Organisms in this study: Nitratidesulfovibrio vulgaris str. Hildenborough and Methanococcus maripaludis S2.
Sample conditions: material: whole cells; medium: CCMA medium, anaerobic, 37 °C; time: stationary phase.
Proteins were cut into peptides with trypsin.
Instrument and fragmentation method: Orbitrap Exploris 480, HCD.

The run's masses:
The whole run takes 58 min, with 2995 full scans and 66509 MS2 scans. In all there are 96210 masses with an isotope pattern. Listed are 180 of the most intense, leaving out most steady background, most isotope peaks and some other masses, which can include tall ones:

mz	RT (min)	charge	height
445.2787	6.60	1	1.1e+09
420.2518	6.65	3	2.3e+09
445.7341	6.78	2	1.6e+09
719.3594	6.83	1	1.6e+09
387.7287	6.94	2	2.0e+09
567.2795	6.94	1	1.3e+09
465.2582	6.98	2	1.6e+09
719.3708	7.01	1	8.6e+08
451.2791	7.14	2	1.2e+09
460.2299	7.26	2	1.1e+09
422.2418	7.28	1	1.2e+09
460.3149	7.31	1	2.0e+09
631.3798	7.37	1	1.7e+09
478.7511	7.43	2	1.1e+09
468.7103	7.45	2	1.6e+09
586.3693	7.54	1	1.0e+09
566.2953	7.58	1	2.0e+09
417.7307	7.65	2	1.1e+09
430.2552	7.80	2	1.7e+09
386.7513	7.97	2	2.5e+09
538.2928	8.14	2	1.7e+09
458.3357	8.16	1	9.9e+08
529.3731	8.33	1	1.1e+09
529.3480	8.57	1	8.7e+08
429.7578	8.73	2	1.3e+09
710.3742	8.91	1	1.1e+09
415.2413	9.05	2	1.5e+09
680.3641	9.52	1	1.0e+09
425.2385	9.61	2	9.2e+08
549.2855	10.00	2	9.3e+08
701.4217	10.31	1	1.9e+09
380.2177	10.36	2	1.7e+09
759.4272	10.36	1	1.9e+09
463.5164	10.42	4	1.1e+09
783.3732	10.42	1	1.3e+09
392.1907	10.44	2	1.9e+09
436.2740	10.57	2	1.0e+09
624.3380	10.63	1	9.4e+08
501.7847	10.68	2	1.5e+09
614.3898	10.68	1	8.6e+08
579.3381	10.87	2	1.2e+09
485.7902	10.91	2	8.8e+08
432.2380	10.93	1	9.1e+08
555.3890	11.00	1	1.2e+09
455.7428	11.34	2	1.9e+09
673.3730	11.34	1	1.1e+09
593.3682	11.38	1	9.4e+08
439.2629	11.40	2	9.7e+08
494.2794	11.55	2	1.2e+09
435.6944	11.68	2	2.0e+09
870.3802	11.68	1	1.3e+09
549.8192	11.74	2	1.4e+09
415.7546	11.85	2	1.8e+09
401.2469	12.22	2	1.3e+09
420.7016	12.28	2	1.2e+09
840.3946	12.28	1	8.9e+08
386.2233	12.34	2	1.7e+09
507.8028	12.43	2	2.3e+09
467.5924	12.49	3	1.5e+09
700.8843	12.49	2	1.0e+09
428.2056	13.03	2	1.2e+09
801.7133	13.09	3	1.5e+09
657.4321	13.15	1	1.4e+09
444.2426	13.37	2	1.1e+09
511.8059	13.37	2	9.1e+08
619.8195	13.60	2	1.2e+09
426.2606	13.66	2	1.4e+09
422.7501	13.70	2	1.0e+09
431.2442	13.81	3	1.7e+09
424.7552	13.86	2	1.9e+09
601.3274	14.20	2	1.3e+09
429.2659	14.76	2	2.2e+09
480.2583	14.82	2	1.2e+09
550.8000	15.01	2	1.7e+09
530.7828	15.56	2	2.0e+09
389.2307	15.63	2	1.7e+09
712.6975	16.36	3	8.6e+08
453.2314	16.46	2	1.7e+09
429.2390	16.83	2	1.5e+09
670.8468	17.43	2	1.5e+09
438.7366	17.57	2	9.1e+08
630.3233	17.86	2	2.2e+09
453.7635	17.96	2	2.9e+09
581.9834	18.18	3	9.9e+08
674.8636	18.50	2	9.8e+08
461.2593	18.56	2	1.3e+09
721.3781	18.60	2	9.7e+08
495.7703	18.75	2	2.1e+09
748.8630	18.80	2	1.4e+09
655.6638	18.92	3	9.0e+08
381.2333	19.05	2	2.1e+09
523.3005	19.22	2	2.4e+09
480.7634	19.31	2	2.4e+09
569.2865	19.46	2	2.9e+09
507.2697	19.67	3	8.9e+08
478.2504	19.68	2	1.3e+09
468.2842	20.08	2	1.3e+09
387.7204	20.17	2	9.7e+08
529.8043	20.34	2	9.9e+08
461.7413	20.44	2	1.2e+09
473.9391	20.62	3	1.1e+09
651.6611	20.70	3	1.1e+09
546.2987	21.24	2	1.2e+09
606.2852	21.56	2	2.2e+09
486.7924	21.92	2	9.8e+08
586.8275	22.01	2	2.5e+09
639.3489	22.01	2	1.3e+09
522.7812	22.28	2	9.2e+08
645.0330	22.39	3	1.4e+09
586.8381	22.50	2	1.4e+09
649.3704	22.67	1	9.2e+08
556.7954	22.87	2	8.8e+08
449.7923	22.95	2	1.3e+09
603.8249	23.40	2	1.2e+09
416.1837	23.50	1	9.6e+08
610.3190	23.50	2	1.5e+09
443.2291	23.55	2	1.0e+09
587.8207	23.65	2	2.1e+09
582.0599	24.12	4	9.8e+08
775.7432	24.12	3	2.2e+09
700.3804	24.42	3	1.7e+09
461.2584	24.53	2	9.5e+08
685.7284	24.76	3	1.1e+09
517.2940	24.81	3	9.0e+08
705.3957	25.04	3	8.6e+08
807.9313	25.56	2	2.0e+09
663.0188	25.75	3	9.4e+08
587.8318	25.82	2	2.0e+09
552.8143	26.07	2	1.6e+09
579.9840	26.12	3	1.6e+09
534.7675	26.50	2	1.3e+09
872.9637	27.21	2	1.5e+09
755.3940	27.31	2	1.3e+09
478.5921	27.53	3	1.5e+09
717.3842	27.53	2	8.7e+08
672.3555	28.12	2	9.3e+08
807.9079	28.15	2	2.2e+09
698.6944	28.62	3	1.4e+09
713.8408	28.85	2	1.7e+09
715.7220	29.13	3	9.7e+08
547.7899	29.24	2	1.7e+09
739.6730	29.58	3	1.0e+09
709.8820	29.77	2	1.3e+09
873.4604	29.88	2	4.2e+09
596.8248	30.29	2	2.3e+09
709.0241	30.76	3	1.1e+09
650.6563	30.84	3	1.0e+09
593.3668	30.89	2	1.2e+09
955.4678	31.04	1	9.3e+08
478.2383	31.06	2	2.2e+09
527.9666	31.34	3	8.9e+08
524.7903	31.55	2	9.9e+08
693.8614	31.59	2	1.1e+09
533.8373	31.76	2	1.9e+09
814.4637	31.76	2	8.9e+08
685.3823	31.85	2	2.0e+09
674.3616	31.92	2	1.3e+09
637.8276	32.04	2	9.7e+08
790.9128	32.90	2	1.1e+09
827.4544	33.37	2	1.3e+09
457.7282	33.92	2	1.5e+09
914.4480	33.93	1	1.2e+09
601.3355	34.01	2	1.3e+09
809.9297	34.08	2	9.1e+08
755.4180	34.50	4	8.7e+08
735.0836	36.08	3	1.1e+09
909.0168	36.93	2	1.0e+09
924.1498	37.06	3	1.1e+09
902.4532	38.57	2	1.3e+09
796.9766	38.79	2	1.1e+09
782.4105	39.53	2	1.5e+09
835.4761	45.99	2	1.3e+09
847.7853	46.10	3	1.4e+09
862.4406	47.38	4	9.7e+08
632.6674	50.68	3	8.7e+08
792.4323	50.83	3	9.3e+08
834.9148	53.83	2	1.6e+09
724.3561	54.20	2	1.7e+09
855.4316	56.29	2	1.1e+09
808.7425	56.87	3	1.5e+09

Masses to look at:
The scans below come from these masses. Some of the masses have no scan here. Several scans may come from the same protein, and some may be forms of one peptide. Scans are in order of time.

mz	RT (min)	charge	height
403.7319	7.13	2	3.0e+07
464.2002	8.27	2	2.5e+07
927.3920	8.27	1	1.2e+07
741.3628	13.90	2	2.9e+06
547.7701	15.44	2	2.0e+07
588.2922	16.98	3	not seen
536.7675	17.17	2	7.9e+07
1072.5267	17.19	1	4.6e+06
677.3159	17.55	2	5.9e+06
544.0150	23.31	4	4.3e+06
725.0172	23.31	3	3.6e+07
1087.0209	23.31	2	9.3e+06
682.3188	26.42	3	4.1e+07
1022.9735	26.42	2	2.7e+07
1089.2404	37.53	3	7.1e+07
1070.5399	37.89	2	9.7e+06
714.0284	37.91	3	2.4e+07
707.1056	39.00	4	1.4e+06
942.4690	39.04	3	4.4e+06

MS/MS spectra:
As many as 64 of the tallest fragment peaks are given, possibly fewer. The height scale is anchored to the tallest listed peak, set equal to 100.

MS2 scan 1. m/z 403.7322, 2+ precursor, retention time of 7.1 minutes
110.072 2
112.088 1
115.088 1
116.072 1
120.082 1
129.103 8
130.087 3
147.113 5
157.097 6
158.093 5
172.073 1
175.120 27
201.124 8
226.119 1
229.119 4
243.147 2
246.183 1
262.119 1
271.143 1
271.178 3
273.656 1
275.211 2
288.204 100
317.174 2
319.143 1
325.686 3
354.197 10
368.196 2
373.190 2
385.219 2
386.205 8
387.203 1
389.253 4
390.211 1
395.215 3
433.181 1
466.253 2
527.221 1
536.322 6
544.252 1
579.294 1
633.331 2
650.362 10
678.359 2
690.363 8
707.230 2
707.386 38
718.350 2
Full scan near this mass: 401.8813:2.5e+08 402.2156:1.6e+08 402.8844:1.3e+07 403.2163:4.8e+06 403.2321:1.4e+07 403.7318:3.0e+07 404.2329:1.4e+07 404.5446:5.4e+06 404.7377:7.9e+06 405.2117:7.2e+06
Best hit: VGNFNKK, high
Ion assignments: 147.113: y1+ | 275.211: y2+ | 389.253: y3+ | 536.322: y4+ | 650.362: y5+ | 325.686: y5++ | 707.386: y6+ | 354.197: y6++ | 157.097: b2+ | 271.143: b3+ | 130.087: y1-NH3+ | 633.331: y5-NH3+ | 317.174: y5-NH3++ | 690.363: y6-NH3+ | 129.103: a2+ | 243.147: a3+ | 395.215: precursor-NH3++ | 319.143: int GNF | 120.082: imm. F

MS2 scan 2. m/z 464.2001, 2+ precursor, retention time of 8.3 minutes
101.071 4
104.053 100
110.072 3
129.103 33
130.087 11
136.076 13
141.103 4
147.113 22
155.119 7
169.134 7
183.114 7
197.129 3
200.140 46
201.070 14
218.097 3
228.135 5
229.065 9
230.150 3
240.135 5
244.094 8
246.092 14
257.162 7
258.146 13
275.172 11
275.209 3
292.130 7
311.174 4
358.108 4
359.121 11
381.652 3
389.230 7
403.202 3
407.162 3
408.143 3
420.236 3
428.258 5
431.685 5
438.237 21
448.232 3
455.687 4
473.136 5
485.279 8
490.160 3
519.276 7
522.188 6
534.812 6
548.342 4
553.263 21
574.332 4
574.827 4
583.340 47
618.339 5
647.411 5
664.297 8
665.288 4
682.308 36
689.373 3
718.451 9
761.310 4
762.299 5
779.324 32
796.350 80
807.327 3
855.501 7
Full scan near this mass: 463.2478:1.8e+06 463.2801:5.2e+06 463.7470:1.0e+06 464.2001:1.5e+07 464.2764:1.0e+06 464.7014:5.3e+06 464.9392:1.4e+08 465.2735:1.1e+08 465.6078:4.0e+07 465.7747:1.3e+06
Best hit: MNEDYQK, high
Ion assignments: 147.113: y1+ | 275.172: y2+ | 438.237: y3+ | 553.263: y4+ | 682.308: y5+ | 796.350: y6+ | 246.092: b2+ | 490.160: b4+ | 129.103: y1-H2O+ | 130.087: y1-NH3+ | 257.162: y2-H2O+ | 258.146: y2-NH3+ | 664.297: y5-H2O+ | 779.324: y6-NH3+ | 229.065: b2-NH3+ | 358.108: b3-NH3+ | 473.136: b4-NH3+ | 218.097: a2+ | 455.687: precursor-NH3++ | 244.094: int NE | 292.130: int YQ | 359.121: int NED | 408.143: int EDY | 522.188: int NEDY | 101.071: imm. Q | 104.053: imm. M | 136.076: imm. Y

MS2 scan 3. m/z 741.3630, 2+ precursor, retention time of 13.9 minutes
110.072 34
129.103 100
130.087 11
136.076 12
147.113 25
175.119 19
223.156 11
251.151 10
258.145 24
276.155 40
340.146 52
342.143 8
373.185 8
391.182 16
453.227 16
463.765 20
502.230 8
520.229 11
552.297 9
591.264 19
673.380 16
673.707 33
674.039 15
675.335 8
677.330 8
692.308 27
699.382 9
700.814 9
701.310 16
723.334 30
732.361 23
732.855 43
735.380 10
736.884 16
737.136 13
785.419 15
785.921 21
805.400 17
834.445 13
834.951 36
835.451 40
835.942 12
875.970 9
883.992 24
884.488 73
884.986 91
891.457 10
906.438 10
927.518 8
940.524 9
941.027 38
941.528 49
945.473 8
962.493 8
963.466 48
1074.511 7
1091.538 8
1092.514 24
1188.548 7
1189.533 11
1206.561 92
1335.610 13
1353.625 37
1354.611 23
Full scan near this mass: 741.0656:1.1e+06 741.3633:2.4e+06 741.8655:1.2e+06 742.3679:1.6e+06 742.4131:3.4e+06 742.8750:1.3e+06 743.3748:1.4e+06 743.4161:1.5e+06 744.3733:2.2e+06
Best hit: KFNEGTLTAEDEK, high
Ion assignments: 147.113: y1+ | 276.155: y2+ | 391.182: y3+ | 520.229: y4+ | 591.264: y5+ | 692.308: y6+ | 805.400: y7+ | 906.438: y8+ | 963.466: y9+ | 1092.514: y10+ | 1353.625: y12+ | 677.330: b6+ | 891.457: b8+ | 962.493: b9+ | 1091.538: b10+ | 1206.561: b11+ | 1335.610: b12+ | 129.103: y1-H2O+ | 130.087: y1-NH3+ | 258.145: y2-H2O+ | 373.185: b3-NH3+ | 502.230: b4-NH3+ | 945.473: b9-NH3+ | 1074.511: b10-NH3+ | 1188.548: b11-H2O+ | 1189.533: b11-NH3+ | 732.361: precursor-H2O++ | 732.855: precursor-NH3++
Another precursor seems to contribute: MAHIVVVNKADDARPEQVAR [z=3] - 175.119: y1+ | 340.146: b3+ | 453.227: b4+ | 552.297: b5+ | 699.382: y6+

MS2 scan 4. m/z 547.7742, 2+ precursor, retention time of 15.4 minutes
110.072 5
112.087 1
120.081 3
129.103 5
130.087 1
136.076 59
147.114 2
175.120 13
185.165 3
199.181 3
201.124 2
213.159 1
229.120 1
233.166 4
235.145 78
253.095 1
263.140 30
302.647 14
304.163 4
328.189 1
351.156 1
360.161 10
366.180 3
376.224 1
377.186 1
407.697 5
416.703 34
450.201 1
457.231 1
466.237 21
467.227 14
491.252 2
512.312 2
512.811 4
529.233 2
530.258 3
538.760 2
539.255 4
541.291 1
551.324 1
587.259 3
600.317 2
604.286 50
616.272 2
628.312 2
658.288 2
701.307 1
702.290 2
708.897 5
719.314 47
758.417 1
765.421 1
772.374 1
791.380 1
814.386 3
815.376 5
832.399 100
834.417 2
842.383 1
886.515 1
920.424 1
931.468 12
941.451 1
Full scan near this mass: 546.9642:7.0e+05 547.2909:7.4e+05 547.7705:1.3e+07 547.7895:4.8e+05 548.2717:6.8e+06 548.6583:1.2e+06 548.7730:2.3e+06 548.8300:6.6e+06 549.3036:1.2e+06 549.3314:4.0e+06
Best hit: YVLDHYER, fairly high
Ion assignments: 175.120: y1+ | 304.163: y2+ | 467.227: y3+ | 604.286: y4+ | 302.647: y4++ | 719.314: y5+ | 360.161: y5++ | 832.399: y6+ | 416.703: y6++ | 931.468: y7+ | 466.237: y7++ | 263.140: b2+ | 376.224: b3+ | 491.252: b4+ | 628.312: b5+ | 791.380: b6+ | 920.424: b7+ | 450.201: y3-NH3+ | 587.259: y4-NH3+ | 701.307: y5-H2O+ | 702.290: y5-NH3+ | 351.156: y5-H2O++ | 814.386: y6-H2O+ | 815.376: y6-NH3+ | 407.697: y6-H2O++ | 457.231: y7-H2O++ | 235.145: a2+ | 600.317: a5+ | 538.760: precursor-H2O++ | 539.255: precursor-NH3++ | 185.165: int VL-CO | 201.124: int LD-CO | 213.159: int VL | 229.120: int LD | 253.095: int DH | 328.189: int VLD | 366.180: int LDH | 110.072: imm. H | 112.087: imm. R-NH3 | 136.076: imm. Y

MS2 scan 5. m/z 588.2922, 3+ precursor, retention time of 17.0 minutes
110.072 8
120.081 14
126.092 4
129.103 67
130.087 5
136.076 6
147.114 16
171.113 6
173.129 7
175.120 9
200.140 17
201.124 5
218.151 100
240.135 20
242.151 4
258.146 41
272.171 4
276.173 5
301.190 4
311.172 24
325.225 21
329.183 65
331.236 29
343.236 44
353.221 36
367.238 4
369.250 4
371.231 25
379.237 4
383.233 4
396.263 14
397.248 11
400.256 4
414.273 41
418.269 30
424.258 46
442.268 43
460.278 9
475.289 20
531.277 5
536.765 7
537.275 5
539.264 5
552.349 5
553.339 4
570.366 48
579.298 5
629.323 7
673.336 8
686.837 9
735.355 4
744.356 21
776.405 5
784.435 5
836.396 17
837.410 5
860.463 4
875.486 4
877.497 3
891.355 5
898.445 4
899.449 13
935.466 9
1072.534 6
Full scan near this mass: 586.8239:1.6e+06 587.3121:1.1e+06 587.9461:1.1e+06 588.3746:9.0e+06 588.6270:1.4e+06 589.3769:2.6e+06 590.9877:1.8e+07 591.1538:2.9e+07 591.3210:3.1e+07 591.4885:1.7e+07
Best hit: FKDN(+0.98)GKHVYTFYSR, fairly high
Ion assignments: 175.120: y1+ | 673.336: y5+ | 836.396: y6+ | 935.466: y7+ | 1072.534: y8+ | 536.765: y8++ | 629.323: y10++ | 686.837: y11++ | 744.356: y12++ | 276.173: b2+ | 735.355: y12-H2O++ | 110.072: imm. H | 120.081: imm. F | 136.076: imm. Y

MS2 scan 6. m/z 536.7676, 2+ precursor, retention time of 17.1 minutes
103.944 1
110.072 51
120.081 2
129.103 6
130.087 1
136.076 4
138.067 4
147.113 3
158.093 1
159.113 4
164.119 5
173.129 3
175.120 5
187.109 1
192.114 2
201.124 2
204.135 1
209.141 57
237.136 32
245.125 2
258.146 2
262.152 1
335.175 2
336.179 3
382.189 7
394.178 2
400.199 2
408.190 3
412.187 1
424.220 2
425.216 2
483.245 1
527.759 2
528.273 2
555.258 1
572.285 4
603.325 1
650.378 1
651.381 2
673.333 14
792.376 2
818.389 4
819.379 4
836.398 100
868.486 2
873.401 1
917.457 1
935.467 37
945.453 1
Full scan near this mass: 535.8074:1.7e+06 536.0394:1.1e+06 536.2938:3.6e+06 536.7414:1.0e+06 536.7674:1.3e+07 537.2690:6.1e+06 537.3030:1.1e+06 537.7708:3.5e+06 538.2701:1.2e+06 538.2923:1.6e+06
Against scan 5, the neutral mass is about 690.33 Da lighter. Recurring here: that scan's y1+, y5+, y6+ and y7+.
Best hit: HVYTFYSR, high
Ion assignments: 175.120: y1+ | 262.152: y2+ | 425.216: y3+ | 572.285: y4+ | 673.333: y5+ | 836.398: y6+ | 935.467: y7+ | 237.136: b2+ | 400.199: b3+ | 158.093: y1-NH3+ | 245.125: y2-NH3+ | 408.190: y3-NH3+ | 555.258: y4-NH3+ | 818.389: y6-H2O+ | 819.379: y6-NH3+ | 917.457: y7-H2O+ | 382.189: b3-H2O+ | 209.141: a2+ | 527.759: precursor-H2O++ | 394.178: int YTF-H2O | 412.187: int YTF | 110.072: imm. H | 120.081: imm. F | 136.076: imm. Y

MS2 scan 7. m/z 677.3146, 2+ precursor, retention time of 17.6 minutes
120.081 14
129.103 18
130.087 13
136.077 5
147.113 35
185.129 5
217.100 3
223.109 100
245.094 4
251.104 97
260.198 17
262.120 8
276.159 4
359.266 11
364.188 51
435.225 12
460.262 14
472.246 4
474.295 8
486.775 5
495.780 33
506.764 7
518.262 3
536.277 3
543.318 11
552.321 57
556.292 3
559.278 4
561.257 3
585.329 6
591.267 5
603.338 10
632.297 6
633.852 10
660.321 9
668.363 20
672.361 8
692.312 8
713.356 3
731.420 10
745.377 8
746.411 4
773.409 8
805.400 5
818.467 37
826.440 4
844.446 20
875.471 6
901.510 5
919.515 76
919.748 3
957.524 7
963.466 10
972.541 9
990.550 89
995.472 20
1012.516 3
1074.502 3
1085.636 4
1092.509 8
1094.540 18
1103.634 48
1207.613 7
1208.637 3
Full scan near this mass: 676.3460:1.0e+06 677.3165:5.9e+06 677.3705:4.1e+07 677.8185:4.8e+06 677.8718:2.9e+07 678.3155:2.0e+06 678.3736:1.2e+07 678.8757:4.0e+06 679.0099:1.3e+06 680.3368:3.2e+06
Relative to scan 3, the neutral mass is about 128.10 Da lighter. Shared peaks include that scan's y1+, y2+, y5+, y6+, y7+, y9+ and y10+.
Best hit: FNEGTLTAEDEK, fairly high
Ion assignments: 147.113: y1+ | 276.159: y2+ | 591.267: y5+ | 692.312: y6+ | 805.400: y7+ | 963.466: y9+ | 1092.509: y10+ | 262.120: b2+ | 129.103: y1-H2O+ | 130.087: y1-NH3+ | 1074.502: y10-H2O+ | 245.094: b2-NH3+ | 120.081: imm. F
Another precursor seems to contribute: SYLATSKEDVLK [z=2] - 251.104: b2+ | 260.198: y2+ | 359.266: y3+ | 364.188: b3+ | 435.225: b4+ | 474.295: y4+ | 536.277: b5+ | 603.338: y5+ | 818.467: y7+ | 919.515: y8+ | 990.550: y9+ | 995.472: b9+ | 1094.540: b10+ | 1103.634: y10+

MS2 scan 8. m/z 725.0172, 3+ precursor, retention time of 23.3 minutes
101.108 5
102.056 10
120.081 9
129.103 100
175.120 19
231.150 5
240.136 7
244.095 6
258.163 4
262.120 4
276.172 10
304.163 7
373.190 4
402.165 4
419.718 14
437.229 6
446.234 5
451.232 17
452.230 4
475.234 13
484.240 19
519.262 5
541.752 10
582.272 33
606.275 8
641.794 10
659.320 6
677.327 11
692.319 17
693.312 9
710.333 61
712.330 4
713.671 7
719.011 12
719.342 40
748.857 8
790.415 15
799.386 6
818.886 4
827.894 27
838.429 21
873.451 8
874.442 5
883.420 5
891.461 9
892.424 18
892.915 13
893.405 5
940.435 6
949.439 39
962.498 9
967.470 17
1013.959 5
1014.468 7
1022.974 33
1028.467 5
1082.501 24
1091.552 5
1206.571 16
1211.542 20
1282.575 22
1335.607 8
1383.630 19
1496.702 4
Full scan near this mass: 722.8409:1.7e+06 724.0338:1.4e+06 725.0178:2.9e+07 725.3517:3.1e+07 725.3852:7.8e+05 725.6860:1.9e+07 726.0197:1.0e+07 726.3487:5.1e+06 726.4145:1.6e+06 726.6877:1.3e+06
Against scan 3, this peptide measures about 691.32 Da heavier. The peaks in common include that scan's b6+, b8+, b9+, b10+, b11+ and b12+. Moved by the same mass: scan 3's y1+ to 838.429 (y6+ here), y2+ to 967.470 (y7+ here), y3+ to 1082.501 (y8+ here), y4+ to 1211.542 (y9+ here), y5+ to 1282.575 (y10+ here).
Best hit: KFNEGTLTAEDEKQMFER, high
Ion assignments: 175.120: y1+ | 304.163: y2+ | 451.232: y3+ | 582.272: y4+ | 710.333: y5+ | 838.429: y6+ | 419.718: y6++ | 967.470: y7+ | 484.240: y7++ | 1082.501: y8+ | 541.752: y8++ | 1211.542: y9+ | 606.275: y9++ | 1282.575: y10+ | 641.794: y10++ | 1383.630: y11+ | 692.319: y11++ | 1496.702: y12+ | 748.857: y12++ | 799.386: y13++ | 827.894: y14++ | 892.424: y15++ | 949.439: y16++ | 1022.974: y17++ | 276.172: b2+ | 519.262: b4+ | 677.327: b6+ | 790.415: b7+ | 891.461: b8+ | 446.234: b8++ | 962.498: b9+ | 1091.552: b10+ | 1206.571: b11+ | 1335.607: b12+ | 693.312: y5-NH3+ | 475.234: y7-H2O++ | 818.886: y14-H2O++ | 940.435: y16-H2O++ | 1013.959: y17-H2O++ | 1014.468: y17-NH3++ | 258.163: b2-H2O+ | 373.190: b3-NH3+ | 659.320: b6-H2O+ | 873.451: b8-H2O+ | 874.442: b8-NH3+ | 437.229: b8-H2O++ | 101.108: a1+ | 719.011: precursor-H2O+++ | 719.342: precursor-NH3+++ | 244.095: int NE | 262.120: int FN | 402.165: int NEGT | 102.056: imm. E | 120.081: imm. F

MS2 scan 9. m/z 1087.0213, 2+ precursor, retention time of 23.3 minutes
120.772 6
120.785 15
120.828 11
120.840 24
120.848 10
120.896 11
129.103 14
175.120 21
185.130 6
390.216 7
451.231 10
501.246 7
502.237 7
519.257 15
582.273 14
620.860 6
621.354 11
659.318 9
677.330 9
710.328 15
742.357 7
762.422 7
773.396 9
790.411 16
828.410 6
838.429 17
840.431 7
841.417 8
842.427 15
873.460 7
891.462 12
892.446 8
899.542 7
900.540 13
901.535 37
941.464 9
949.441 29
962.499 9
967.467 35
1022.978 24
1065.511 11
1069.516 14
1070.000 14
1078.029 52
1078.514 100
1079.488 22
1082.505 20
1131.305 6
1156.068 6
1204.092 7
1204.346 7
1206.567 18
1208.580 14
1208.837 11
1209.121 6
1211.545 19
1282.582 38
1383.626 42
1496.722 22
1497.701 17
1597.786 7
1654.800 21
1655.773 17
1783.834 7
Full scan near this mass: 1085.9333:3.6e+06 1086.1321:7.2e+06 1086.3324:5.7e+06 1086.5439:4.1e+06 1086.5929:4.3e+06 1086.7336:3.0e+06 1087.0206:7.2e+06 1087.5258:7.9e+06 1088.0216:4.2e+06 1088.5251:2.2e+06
Same neutral mass as scan 8, in a different charge state and at about the same time. The peaks in common include scan 8's y7+, y8+, y9+, y10+, y11+, y12+, y16++ and y17++.
Best hit: KFNEGTLTAEDEKQMFER, high
Ion assignments: 175.120: y1+ | 451.231: y3+ | 582.273: y4+ | 710.328: y5+ | 838.429: y6+ | 967.467: y7+ | 1082.505: y8+ | 1211.545: y9+ | 1282.582: y10+ | 1383.626: y11+ | 1496.722: y12+ | 1597.786: y13+ | 1654.800: y14+ | 1783.834: y15+ | 949.441: y16++ | 1022.978: y17++ | 390.216: b3+ | 519.257: b4+ | 677.330: b6+ | 790.411: b7+ | 891.462: b8+ | 962.499: b9+ | 1206.567: b11+ | 501.246: b4-H2O+ | 502.237: b4-NH3+ | 659.318: b6-H2O+ | 773.396: b7-NH3+ | 873.460: b8-H2O+ | 762.422: a7+ | 1078.029: precursor-H2O++ | 1078.514: precursor-NH3++

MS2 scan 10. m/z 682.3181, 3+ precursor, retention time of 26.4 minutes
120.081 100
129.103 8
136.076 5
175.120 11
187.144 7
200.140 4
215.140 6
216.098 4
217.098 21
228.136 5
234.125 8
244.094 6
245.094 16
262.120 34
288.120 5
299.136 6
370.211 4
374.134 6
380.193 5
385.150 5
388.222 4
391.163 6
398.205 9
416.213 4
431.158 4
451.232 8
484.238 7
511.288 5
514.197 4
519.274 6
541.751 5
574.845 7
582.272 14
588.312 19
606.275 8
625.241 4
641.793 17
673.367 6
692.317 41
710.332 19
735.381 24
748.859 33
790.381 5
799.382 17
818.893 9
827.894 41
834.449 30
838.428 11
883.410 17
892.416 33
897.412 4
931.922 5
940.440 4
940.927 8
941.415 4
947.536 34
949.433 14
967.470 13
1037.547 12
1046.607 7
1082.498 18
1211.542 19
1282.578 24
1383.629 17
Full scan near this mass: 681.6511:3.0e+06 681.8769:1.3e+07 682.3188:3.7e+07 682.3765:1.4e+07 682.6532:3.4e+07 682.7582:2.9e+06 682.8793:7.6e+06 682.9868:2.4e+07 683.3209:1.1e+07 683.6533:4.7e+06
Compared with scan 9, the neutral mass is about 128.10 Da lighter. Recurring here: scan 9's y5+, y6+, y7+, y8+, y9+, y10+, y11+ and y16++. Shifted by that mass: that scan's b3+ to 262.120 (b2+ here), b4+ to 391.163 (b3+ here).
Best hit: FNEGTLTAEDEKQMFER, high
Ion assignments: 175.120: y1+ | 451.232: y3+ | 582.272: y4+ | 710.332: y5+ | 838.428: y6+ | 967.470: y7+ | 484.238: y7++ | 1082.498: y8+ | 541.751: y8++ | 1211.542: y9+ | 606.275: y9++ | 1282.578: y10+ | 641.793: y10++ | 1383.629: y11+ | 692.317: y11++ | 748.859: y12++ | 799.382: y13++ | 827.894: y14++ | 892.416: y15++ | 949.433: y16++ | 262.120: b2+ | 391.163: b3+ | 790.381: y13-H2O++ | 818.893: y14-H2O++ | 883.410: y15-H2O++ | 940.440: y16-H2O++ | 940.927: y16-NH3++ | 245.094: b2-NH3+ | 374.134: b3-NH3+ | 431.158: b4-NH3+ | 234.125: a2+ | 187.144: int TL-CO | 215.140: int TL | 216.098: int NE-CO | 244.094: int NE | 288.120: int EGT | 120.081: imm. F

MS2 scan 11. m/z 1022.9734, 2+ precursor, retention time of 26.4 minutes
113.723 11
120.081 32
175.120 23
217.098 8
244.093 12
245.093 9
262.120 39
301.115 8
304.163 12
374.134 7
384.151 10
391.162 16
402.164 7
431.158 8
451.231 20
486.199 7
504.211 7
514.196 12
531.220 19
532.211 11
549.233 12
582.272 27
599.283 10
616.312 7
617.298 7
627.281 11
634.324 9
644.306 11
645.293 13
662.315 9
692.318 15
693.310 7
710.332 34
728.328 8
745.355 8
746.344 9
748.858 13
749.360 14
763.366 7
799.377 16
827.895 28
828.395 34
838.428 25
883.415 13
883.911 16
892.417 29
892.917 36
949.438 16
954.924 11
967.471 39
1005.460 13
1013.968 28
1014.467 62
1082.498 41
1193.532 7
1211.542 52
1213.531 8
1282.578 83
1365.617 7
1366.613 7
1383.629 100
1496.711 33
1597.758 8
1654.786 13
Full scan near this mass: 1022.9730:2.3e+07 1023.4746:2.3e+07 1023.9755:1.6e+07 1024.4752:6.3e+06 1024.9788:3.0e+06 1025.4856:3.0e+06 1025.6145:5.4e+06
Same neutral mass as scan 10, at another charge and at about the same time. Recurring here: that scan's y10+, y11+, y11++, y12++, y13++, y14++, y15++ and y16++.
Best hit: FNEGTLTAEDEKQMFER, high
Ion assignments: 175.120: y1+ | 304.163: y2+ | 451.231: y3+ | 582.272: y4+ | 710.332: y5+ | 838.428: y6+ | 967.471: y7+ | 1082.498: y8+ | 1211.542: y9+ | 1282.578: y10+ | 1383.629: y11+ | 692.318: y11++ | 1496.711: y12+ | 748.858: y12++ | 1597.758: y13+ | 799.377: y13++ | 1654.786: y14+ | 827.895: y14++ | 892.417: y15++ | 949.438: y16++ | 262.120: b2+ | 391.162: b3+ | 549.233: b5+ | 662.315: b6+ | 763.366: b7+ | 693.310: y5-NH3+ | 1193.532: y9-H2O+ | 1365.617: y11-H2O+ | 883.415: y15-H2O++ | 245.093: b2-NH3+ | 374.134: b3-NH3+ | 431.158: b4-NH3+ | 531.220: b5-H2O+ | 532.211: b5-NH3+ | 644.306: b6-H2O+ | 645.293: b6-NH3+ | 745.355: b7-H2O+ | 746.344: b7-NH3+ | 634.324: a6+ | 1013.968: precursor-H2O++ | 1014.467: precursor-NH3++ | 244.093: int NE | 301.115: int NEG | 402.164: int NEGT | 120.081: imm. F | 749.360: y12++ isotope | 828.395: y14++ isotope | 883.911: y15-H2O++ isotope | 892.917: y15++ isotope | 1366.613: y11-H2O+ isotope

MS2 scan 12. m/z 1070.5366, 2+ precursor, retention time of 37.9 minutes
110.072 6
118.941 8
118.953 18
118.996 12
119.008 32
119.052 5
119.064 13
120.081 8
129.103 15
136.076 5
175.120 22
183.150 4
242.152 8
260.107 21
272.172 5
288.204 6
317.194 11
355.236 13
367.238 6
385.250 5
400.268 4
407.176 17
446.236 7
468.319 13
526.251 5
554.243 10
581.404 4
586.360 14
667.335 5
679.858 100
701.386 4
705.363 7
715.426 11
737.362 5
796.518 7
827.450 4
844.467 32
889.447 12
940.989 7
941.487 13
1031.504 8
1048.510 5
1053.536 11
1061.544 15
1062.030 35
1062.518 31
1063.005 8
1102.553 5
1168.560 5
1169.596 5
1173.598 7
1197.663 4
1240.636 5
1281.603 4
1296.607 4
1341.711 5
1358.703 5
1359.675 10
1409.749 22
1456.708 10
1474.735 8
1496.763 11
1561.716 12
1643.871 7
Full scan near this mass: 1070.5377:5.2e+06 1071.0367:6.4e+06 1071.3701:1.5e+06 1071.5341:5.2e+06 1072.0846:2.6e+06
Best hit: MQFFIDTANLDEIREAAR, high
Ion assignments: 175.120: y1+ | 317.194: y3+ | 446.236: y4+ | 715.426: y6+ | 844.467: y7+ | 1358.703: y12+ | 679.858: y12++ | 737.362: y13++ | 940.989: y16++ | 260.107: b2+ | 407.176: b3+ | 554.243: b4+ | 667.335: b5+ | 1296.607: b11+ | 827.450: y7-NH3+ | 941.487: y8-H2O+ | 1169.596: y10-NH3+ | 1240.636: y11-NH3+ | 1456.708: y13-NH3+ | 526.251: a4+ | 1061.544: precursor-H2O++ | 1062.030: precursor-NH3++ | 120.081: imm. F

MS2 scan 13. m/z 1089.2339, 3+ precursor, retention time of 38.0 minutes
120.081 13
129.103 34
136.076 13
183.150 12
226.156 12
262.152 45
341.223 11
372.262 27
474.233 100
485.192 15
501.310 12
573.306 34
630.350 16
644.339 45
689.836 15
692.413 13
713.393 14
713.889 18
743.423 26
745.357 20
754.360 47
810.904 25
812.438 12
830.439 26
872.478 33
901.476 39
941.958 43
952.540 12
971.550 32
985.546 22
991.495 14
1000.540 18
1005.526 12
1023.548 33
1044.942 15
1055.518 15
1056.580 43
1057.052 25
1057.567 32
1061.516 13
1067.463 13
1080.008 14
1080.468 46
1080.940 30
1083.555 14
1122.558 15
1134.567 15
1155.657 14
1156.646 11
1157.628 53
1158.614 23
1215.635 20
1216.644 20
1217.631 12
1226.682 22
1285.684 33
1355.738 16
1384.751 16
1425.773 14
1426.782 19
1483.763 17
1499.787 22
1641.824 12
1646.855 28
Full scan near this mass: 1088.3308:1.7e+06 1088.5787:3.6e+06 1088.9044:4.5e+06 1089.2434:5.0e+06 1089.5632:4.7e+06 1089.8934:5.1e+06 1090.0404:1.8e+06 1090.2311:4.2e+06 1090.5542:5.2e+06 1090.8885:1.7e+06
Best hit: EAIKHLMEAPEEELFNVKWVEIEEPKK, fairly high
Ion assignments: 372.262: y3+ | 501.310: y4+ | 630.350: y5+ | 743.423: y6+ | 872.478: y7+ | 971.550: y8+ | 1157.628: y9+ | 692.413: b6+ | 1023.548: b9+ | 689.836: b12++ | 754.360: b13++ | 810.904: b14++ | 129.103: y1-H2O+ | 1000.540: y16-NH3++ | 1005.526: b9-H2O+ | 745.357: b13-H2O++ | 1083.555: precursor-NH3+++ | 485.192: int PEEE | 120.081: imm. F
Another precursor seems to contribute: ASASLVDGIKVDYYGTPTPISQVASVAVPDSR [z=3] - 262.152: y2+ | 474.233: y4+ | 573.306: y5+ | 644.339: y6+ | 830.439: y8+ | 901.476: y9+ | 1215.635: y12+ | 1425.773: y14+

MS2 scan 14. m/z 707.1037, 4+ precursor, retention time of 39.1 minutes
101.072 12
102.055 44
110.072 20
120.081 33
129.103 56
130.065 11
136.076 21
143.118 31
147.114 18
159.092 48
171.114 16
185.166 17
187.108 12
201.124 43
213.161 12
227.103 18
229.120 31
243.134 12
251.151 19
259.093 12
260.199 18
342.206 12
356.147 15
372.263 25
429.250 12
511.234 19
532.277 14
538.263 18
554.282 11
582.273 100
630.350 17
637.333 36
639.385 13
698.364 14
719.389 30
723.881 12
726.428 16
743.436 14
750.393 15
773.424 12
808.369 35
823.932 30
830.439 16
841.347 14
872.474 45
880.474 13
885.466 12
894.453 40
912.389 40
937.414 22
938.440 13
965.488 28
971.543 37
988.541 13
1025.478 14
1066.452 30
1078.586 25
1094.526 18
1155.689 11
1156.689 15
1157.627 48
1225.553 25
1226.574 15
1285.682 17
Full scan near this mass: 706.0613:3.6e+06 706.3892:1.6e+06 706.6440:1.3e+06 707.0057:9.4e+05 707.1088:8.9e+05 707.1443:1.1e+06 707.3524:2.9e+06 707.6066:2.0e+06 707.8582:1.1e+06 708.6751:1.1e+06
Best hit: HLMEAPEEELFDVQWVEIEEPKK, high
Ion assignments: 147.114: y1+ | 372.263: y3+ | 630.350: y5+ | 743.436: y6+ | 872.474: y7+ | 971.543: y8+ | 1157.627: y9+ | 1285.682: y10+ | 750.393: y12++ | 823.932: y13++ | 880.474: y14++ | 251.151: b2+ | 511.234: b4+ | 582.273: b5+ | 808.369: b7+ | 937.414: b8+ | 1066.452: b9+ | 129.103: y1-H2O+ | 201.124: int VE-CO | 227.103: int PE | 229.120: int VE | 243.134: int EL | 259.093: int EE | 342.206: int VEI | 356.147: int PEE | 101.072: imm. Q | 102.055: imm. E | 110.072: imm. H | 120.081: imm. F | 159.092: imm. W
Another precursor seems to contribute: HAPFGSEDALEAWAVEYAR [z=3] - 538.263: y4+ | 637.333: y5+ | 841.347: b8+ | 894.453: y7+ | 912.389: b9+ | 965.488: y8+ | 1025.478: b10+ | 1094.526: y9+ | 1225.553: b12+

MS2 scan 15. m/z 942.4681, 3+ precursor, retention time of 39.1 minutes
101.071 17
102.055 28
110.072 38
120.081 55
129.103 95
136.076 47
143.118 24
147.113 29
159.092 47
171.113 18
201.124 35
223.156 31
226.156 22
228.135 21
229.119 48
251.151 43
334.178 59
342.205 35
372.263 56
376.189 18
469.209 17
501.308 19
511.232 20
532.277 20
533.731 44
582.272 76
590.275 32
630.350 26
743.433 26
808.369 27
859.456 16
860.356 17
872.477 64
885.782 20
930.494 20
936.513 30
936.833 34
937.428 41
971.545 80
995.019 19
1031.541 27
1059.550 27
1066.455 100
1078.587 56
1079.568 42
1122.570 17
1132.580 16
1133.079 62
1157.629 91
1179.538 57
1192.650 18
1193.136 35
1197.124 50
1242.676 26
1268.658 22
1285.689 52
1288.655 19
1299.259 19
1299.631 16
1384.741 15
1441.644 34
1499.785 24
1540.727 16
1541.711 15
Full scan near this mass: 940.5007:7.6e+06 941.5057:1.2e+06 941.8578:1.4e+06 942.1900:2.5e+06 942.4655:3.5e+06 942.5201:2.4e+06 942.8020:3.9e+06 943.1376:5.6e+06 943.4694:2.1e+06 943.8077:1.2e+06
The same neutral mass as scan 14, in a different charge state and at about the same time. Recurring here: scan 14's y1+, y3+, y5+, y6+, y7+, y8+, y9+ and y10+.
Best hit: HLMEAPEEELFDVQWVEIEEPKK, high
Ion assignments: 147.113: y1+ | 372.263: y3+ | 501.308: y4+ | 630.350: y5+ | 743.433: y6+ | 872.477: y7+ | 971.545: y8+ | 1157.629: y9+ | 1285.689: y10+ | 1384.741: y11+ | 1499.785: y12+ | 1122.570: y18++ | 251.151: b2+ | 511.232: b4+ | 582.272: b5+ | 808.369: b7+ | 469.209: b8++ | 1066.455: b9+ | 533.731: b9++ | 1179.538: b10+ | 590.275: b10++ | 1441.644: b12+ | 129.103: y1-H2O+ | 1268.658: y10-NH3+ | 223.156: a2+ | 201.124: int VE-CO | 226.156: int PK | 228.135: int VQ | 229.119: int VE | 342.205: int VEI | 376.189: int LFD | 101.071: imm. Q | 102.055: imm. E | 110.072: imm. H | 120.081: imm. F | 159.092: imm. W

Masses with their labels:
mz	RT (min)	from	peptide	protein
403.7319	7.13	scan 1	VGNFNKK	Formylmethanofuran dehydrogenase subunit E related protein (Q6LYM5)
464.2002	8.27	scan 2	MNEDYQK	Formylmethanofuran dehydrogenase subunit E related protein (Q6LYM5)
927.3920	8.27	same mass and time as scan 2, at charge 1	MNEDYQK	Formylmethanofuran dehydrogenase subunit E related protein (Q6LYM5)
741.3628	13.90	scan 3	KFNEGTLTAEDEK	Formylmethanofuran dehydrogenase subunit E related protein (Q6LYM5)
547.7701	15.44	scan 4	YVLDHYER	Formylmethanofuran dehydrogenase subunit E related protein (Q6LYM5)
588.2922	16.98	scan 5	FKDN(+0.98)GKHVYTFYSR	Formylmethanofuran dehydrogenase subunit E related protein (Q6LYM5)
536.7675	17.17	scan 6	HVYTFYSR	Formylmethanofuran dehydrogenase subunit E related protein (Q6LYM5)
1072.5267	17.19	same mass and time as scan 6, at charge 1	HVYTFYSR	Formylmethanofuran dehydrogenase subunit E related protein (Q6LYM5)
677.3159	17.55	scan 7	FNEGTLTAEDEK	Formylmethanofuran dehydrogenase subunit E related protein (Q6LYM5)
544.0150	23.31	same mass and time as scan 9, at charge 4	KFNEGTLTAEDEKQMFER	Formylmethanofuran dehydrogenase subunit E related protein (Q6LYM5)
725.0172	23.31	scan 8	KFNEGTLTAEDEKQMFER	Formylmethanofuran dehydrogenase subunit E related protein (Q6LYM5)
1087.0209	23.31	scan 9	KFNEGTLTAEDEKQMFER	Formylmethanofuran dehydrogenase subunit E related protein (Q6LYM5)
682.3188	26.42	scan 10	FNEGTLTAEDEKQMFER	Formylmethanofuran dehydrogenase subunit E related protein (Q6LYM5)
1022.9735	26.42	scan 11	FNEGTLTAEDEKQMFER	Formylmethanofuran dehydrogenase subunit E related protein (Q6LYM5)
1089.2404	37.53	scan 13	EAIKHLMEAPEEELFNVKWVEIEEPKK	a variant or close relative of Formylmethanofuran dehydrogenase subunit E related protein (Q6LYM5)
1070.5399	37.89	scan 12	MQFFIDTANLDEIREAAR	Transaldolase, putative (Q72BH8)
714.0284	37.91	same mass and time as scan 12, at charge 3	MQFFIDTANLDEIREAAR	Transaldolase, putative (Q72BH8)
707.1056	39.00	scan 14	HLMEAPEEELFDVQWVEIEEPKK	Formylmethanofuran dehydrogenase subunit E related protein (Q6LYM5)
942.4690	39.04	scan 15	HLMEAPEEELFDVQWVEIEEPKK	Formylmethanofuran dehydrogenase subunit E related protein (Q6LYM5)

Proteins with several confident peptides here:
- Scans 1, 2, 3, 4, 5, 6, 7, 8, 9, 10, 11, 13, 14 and 15: 11 peptides of Formylmethanofuran dehydrogenase subunit E related protein (MMP0965, Q6LYM5, Methanococcus maripaludis) or of its close relatives.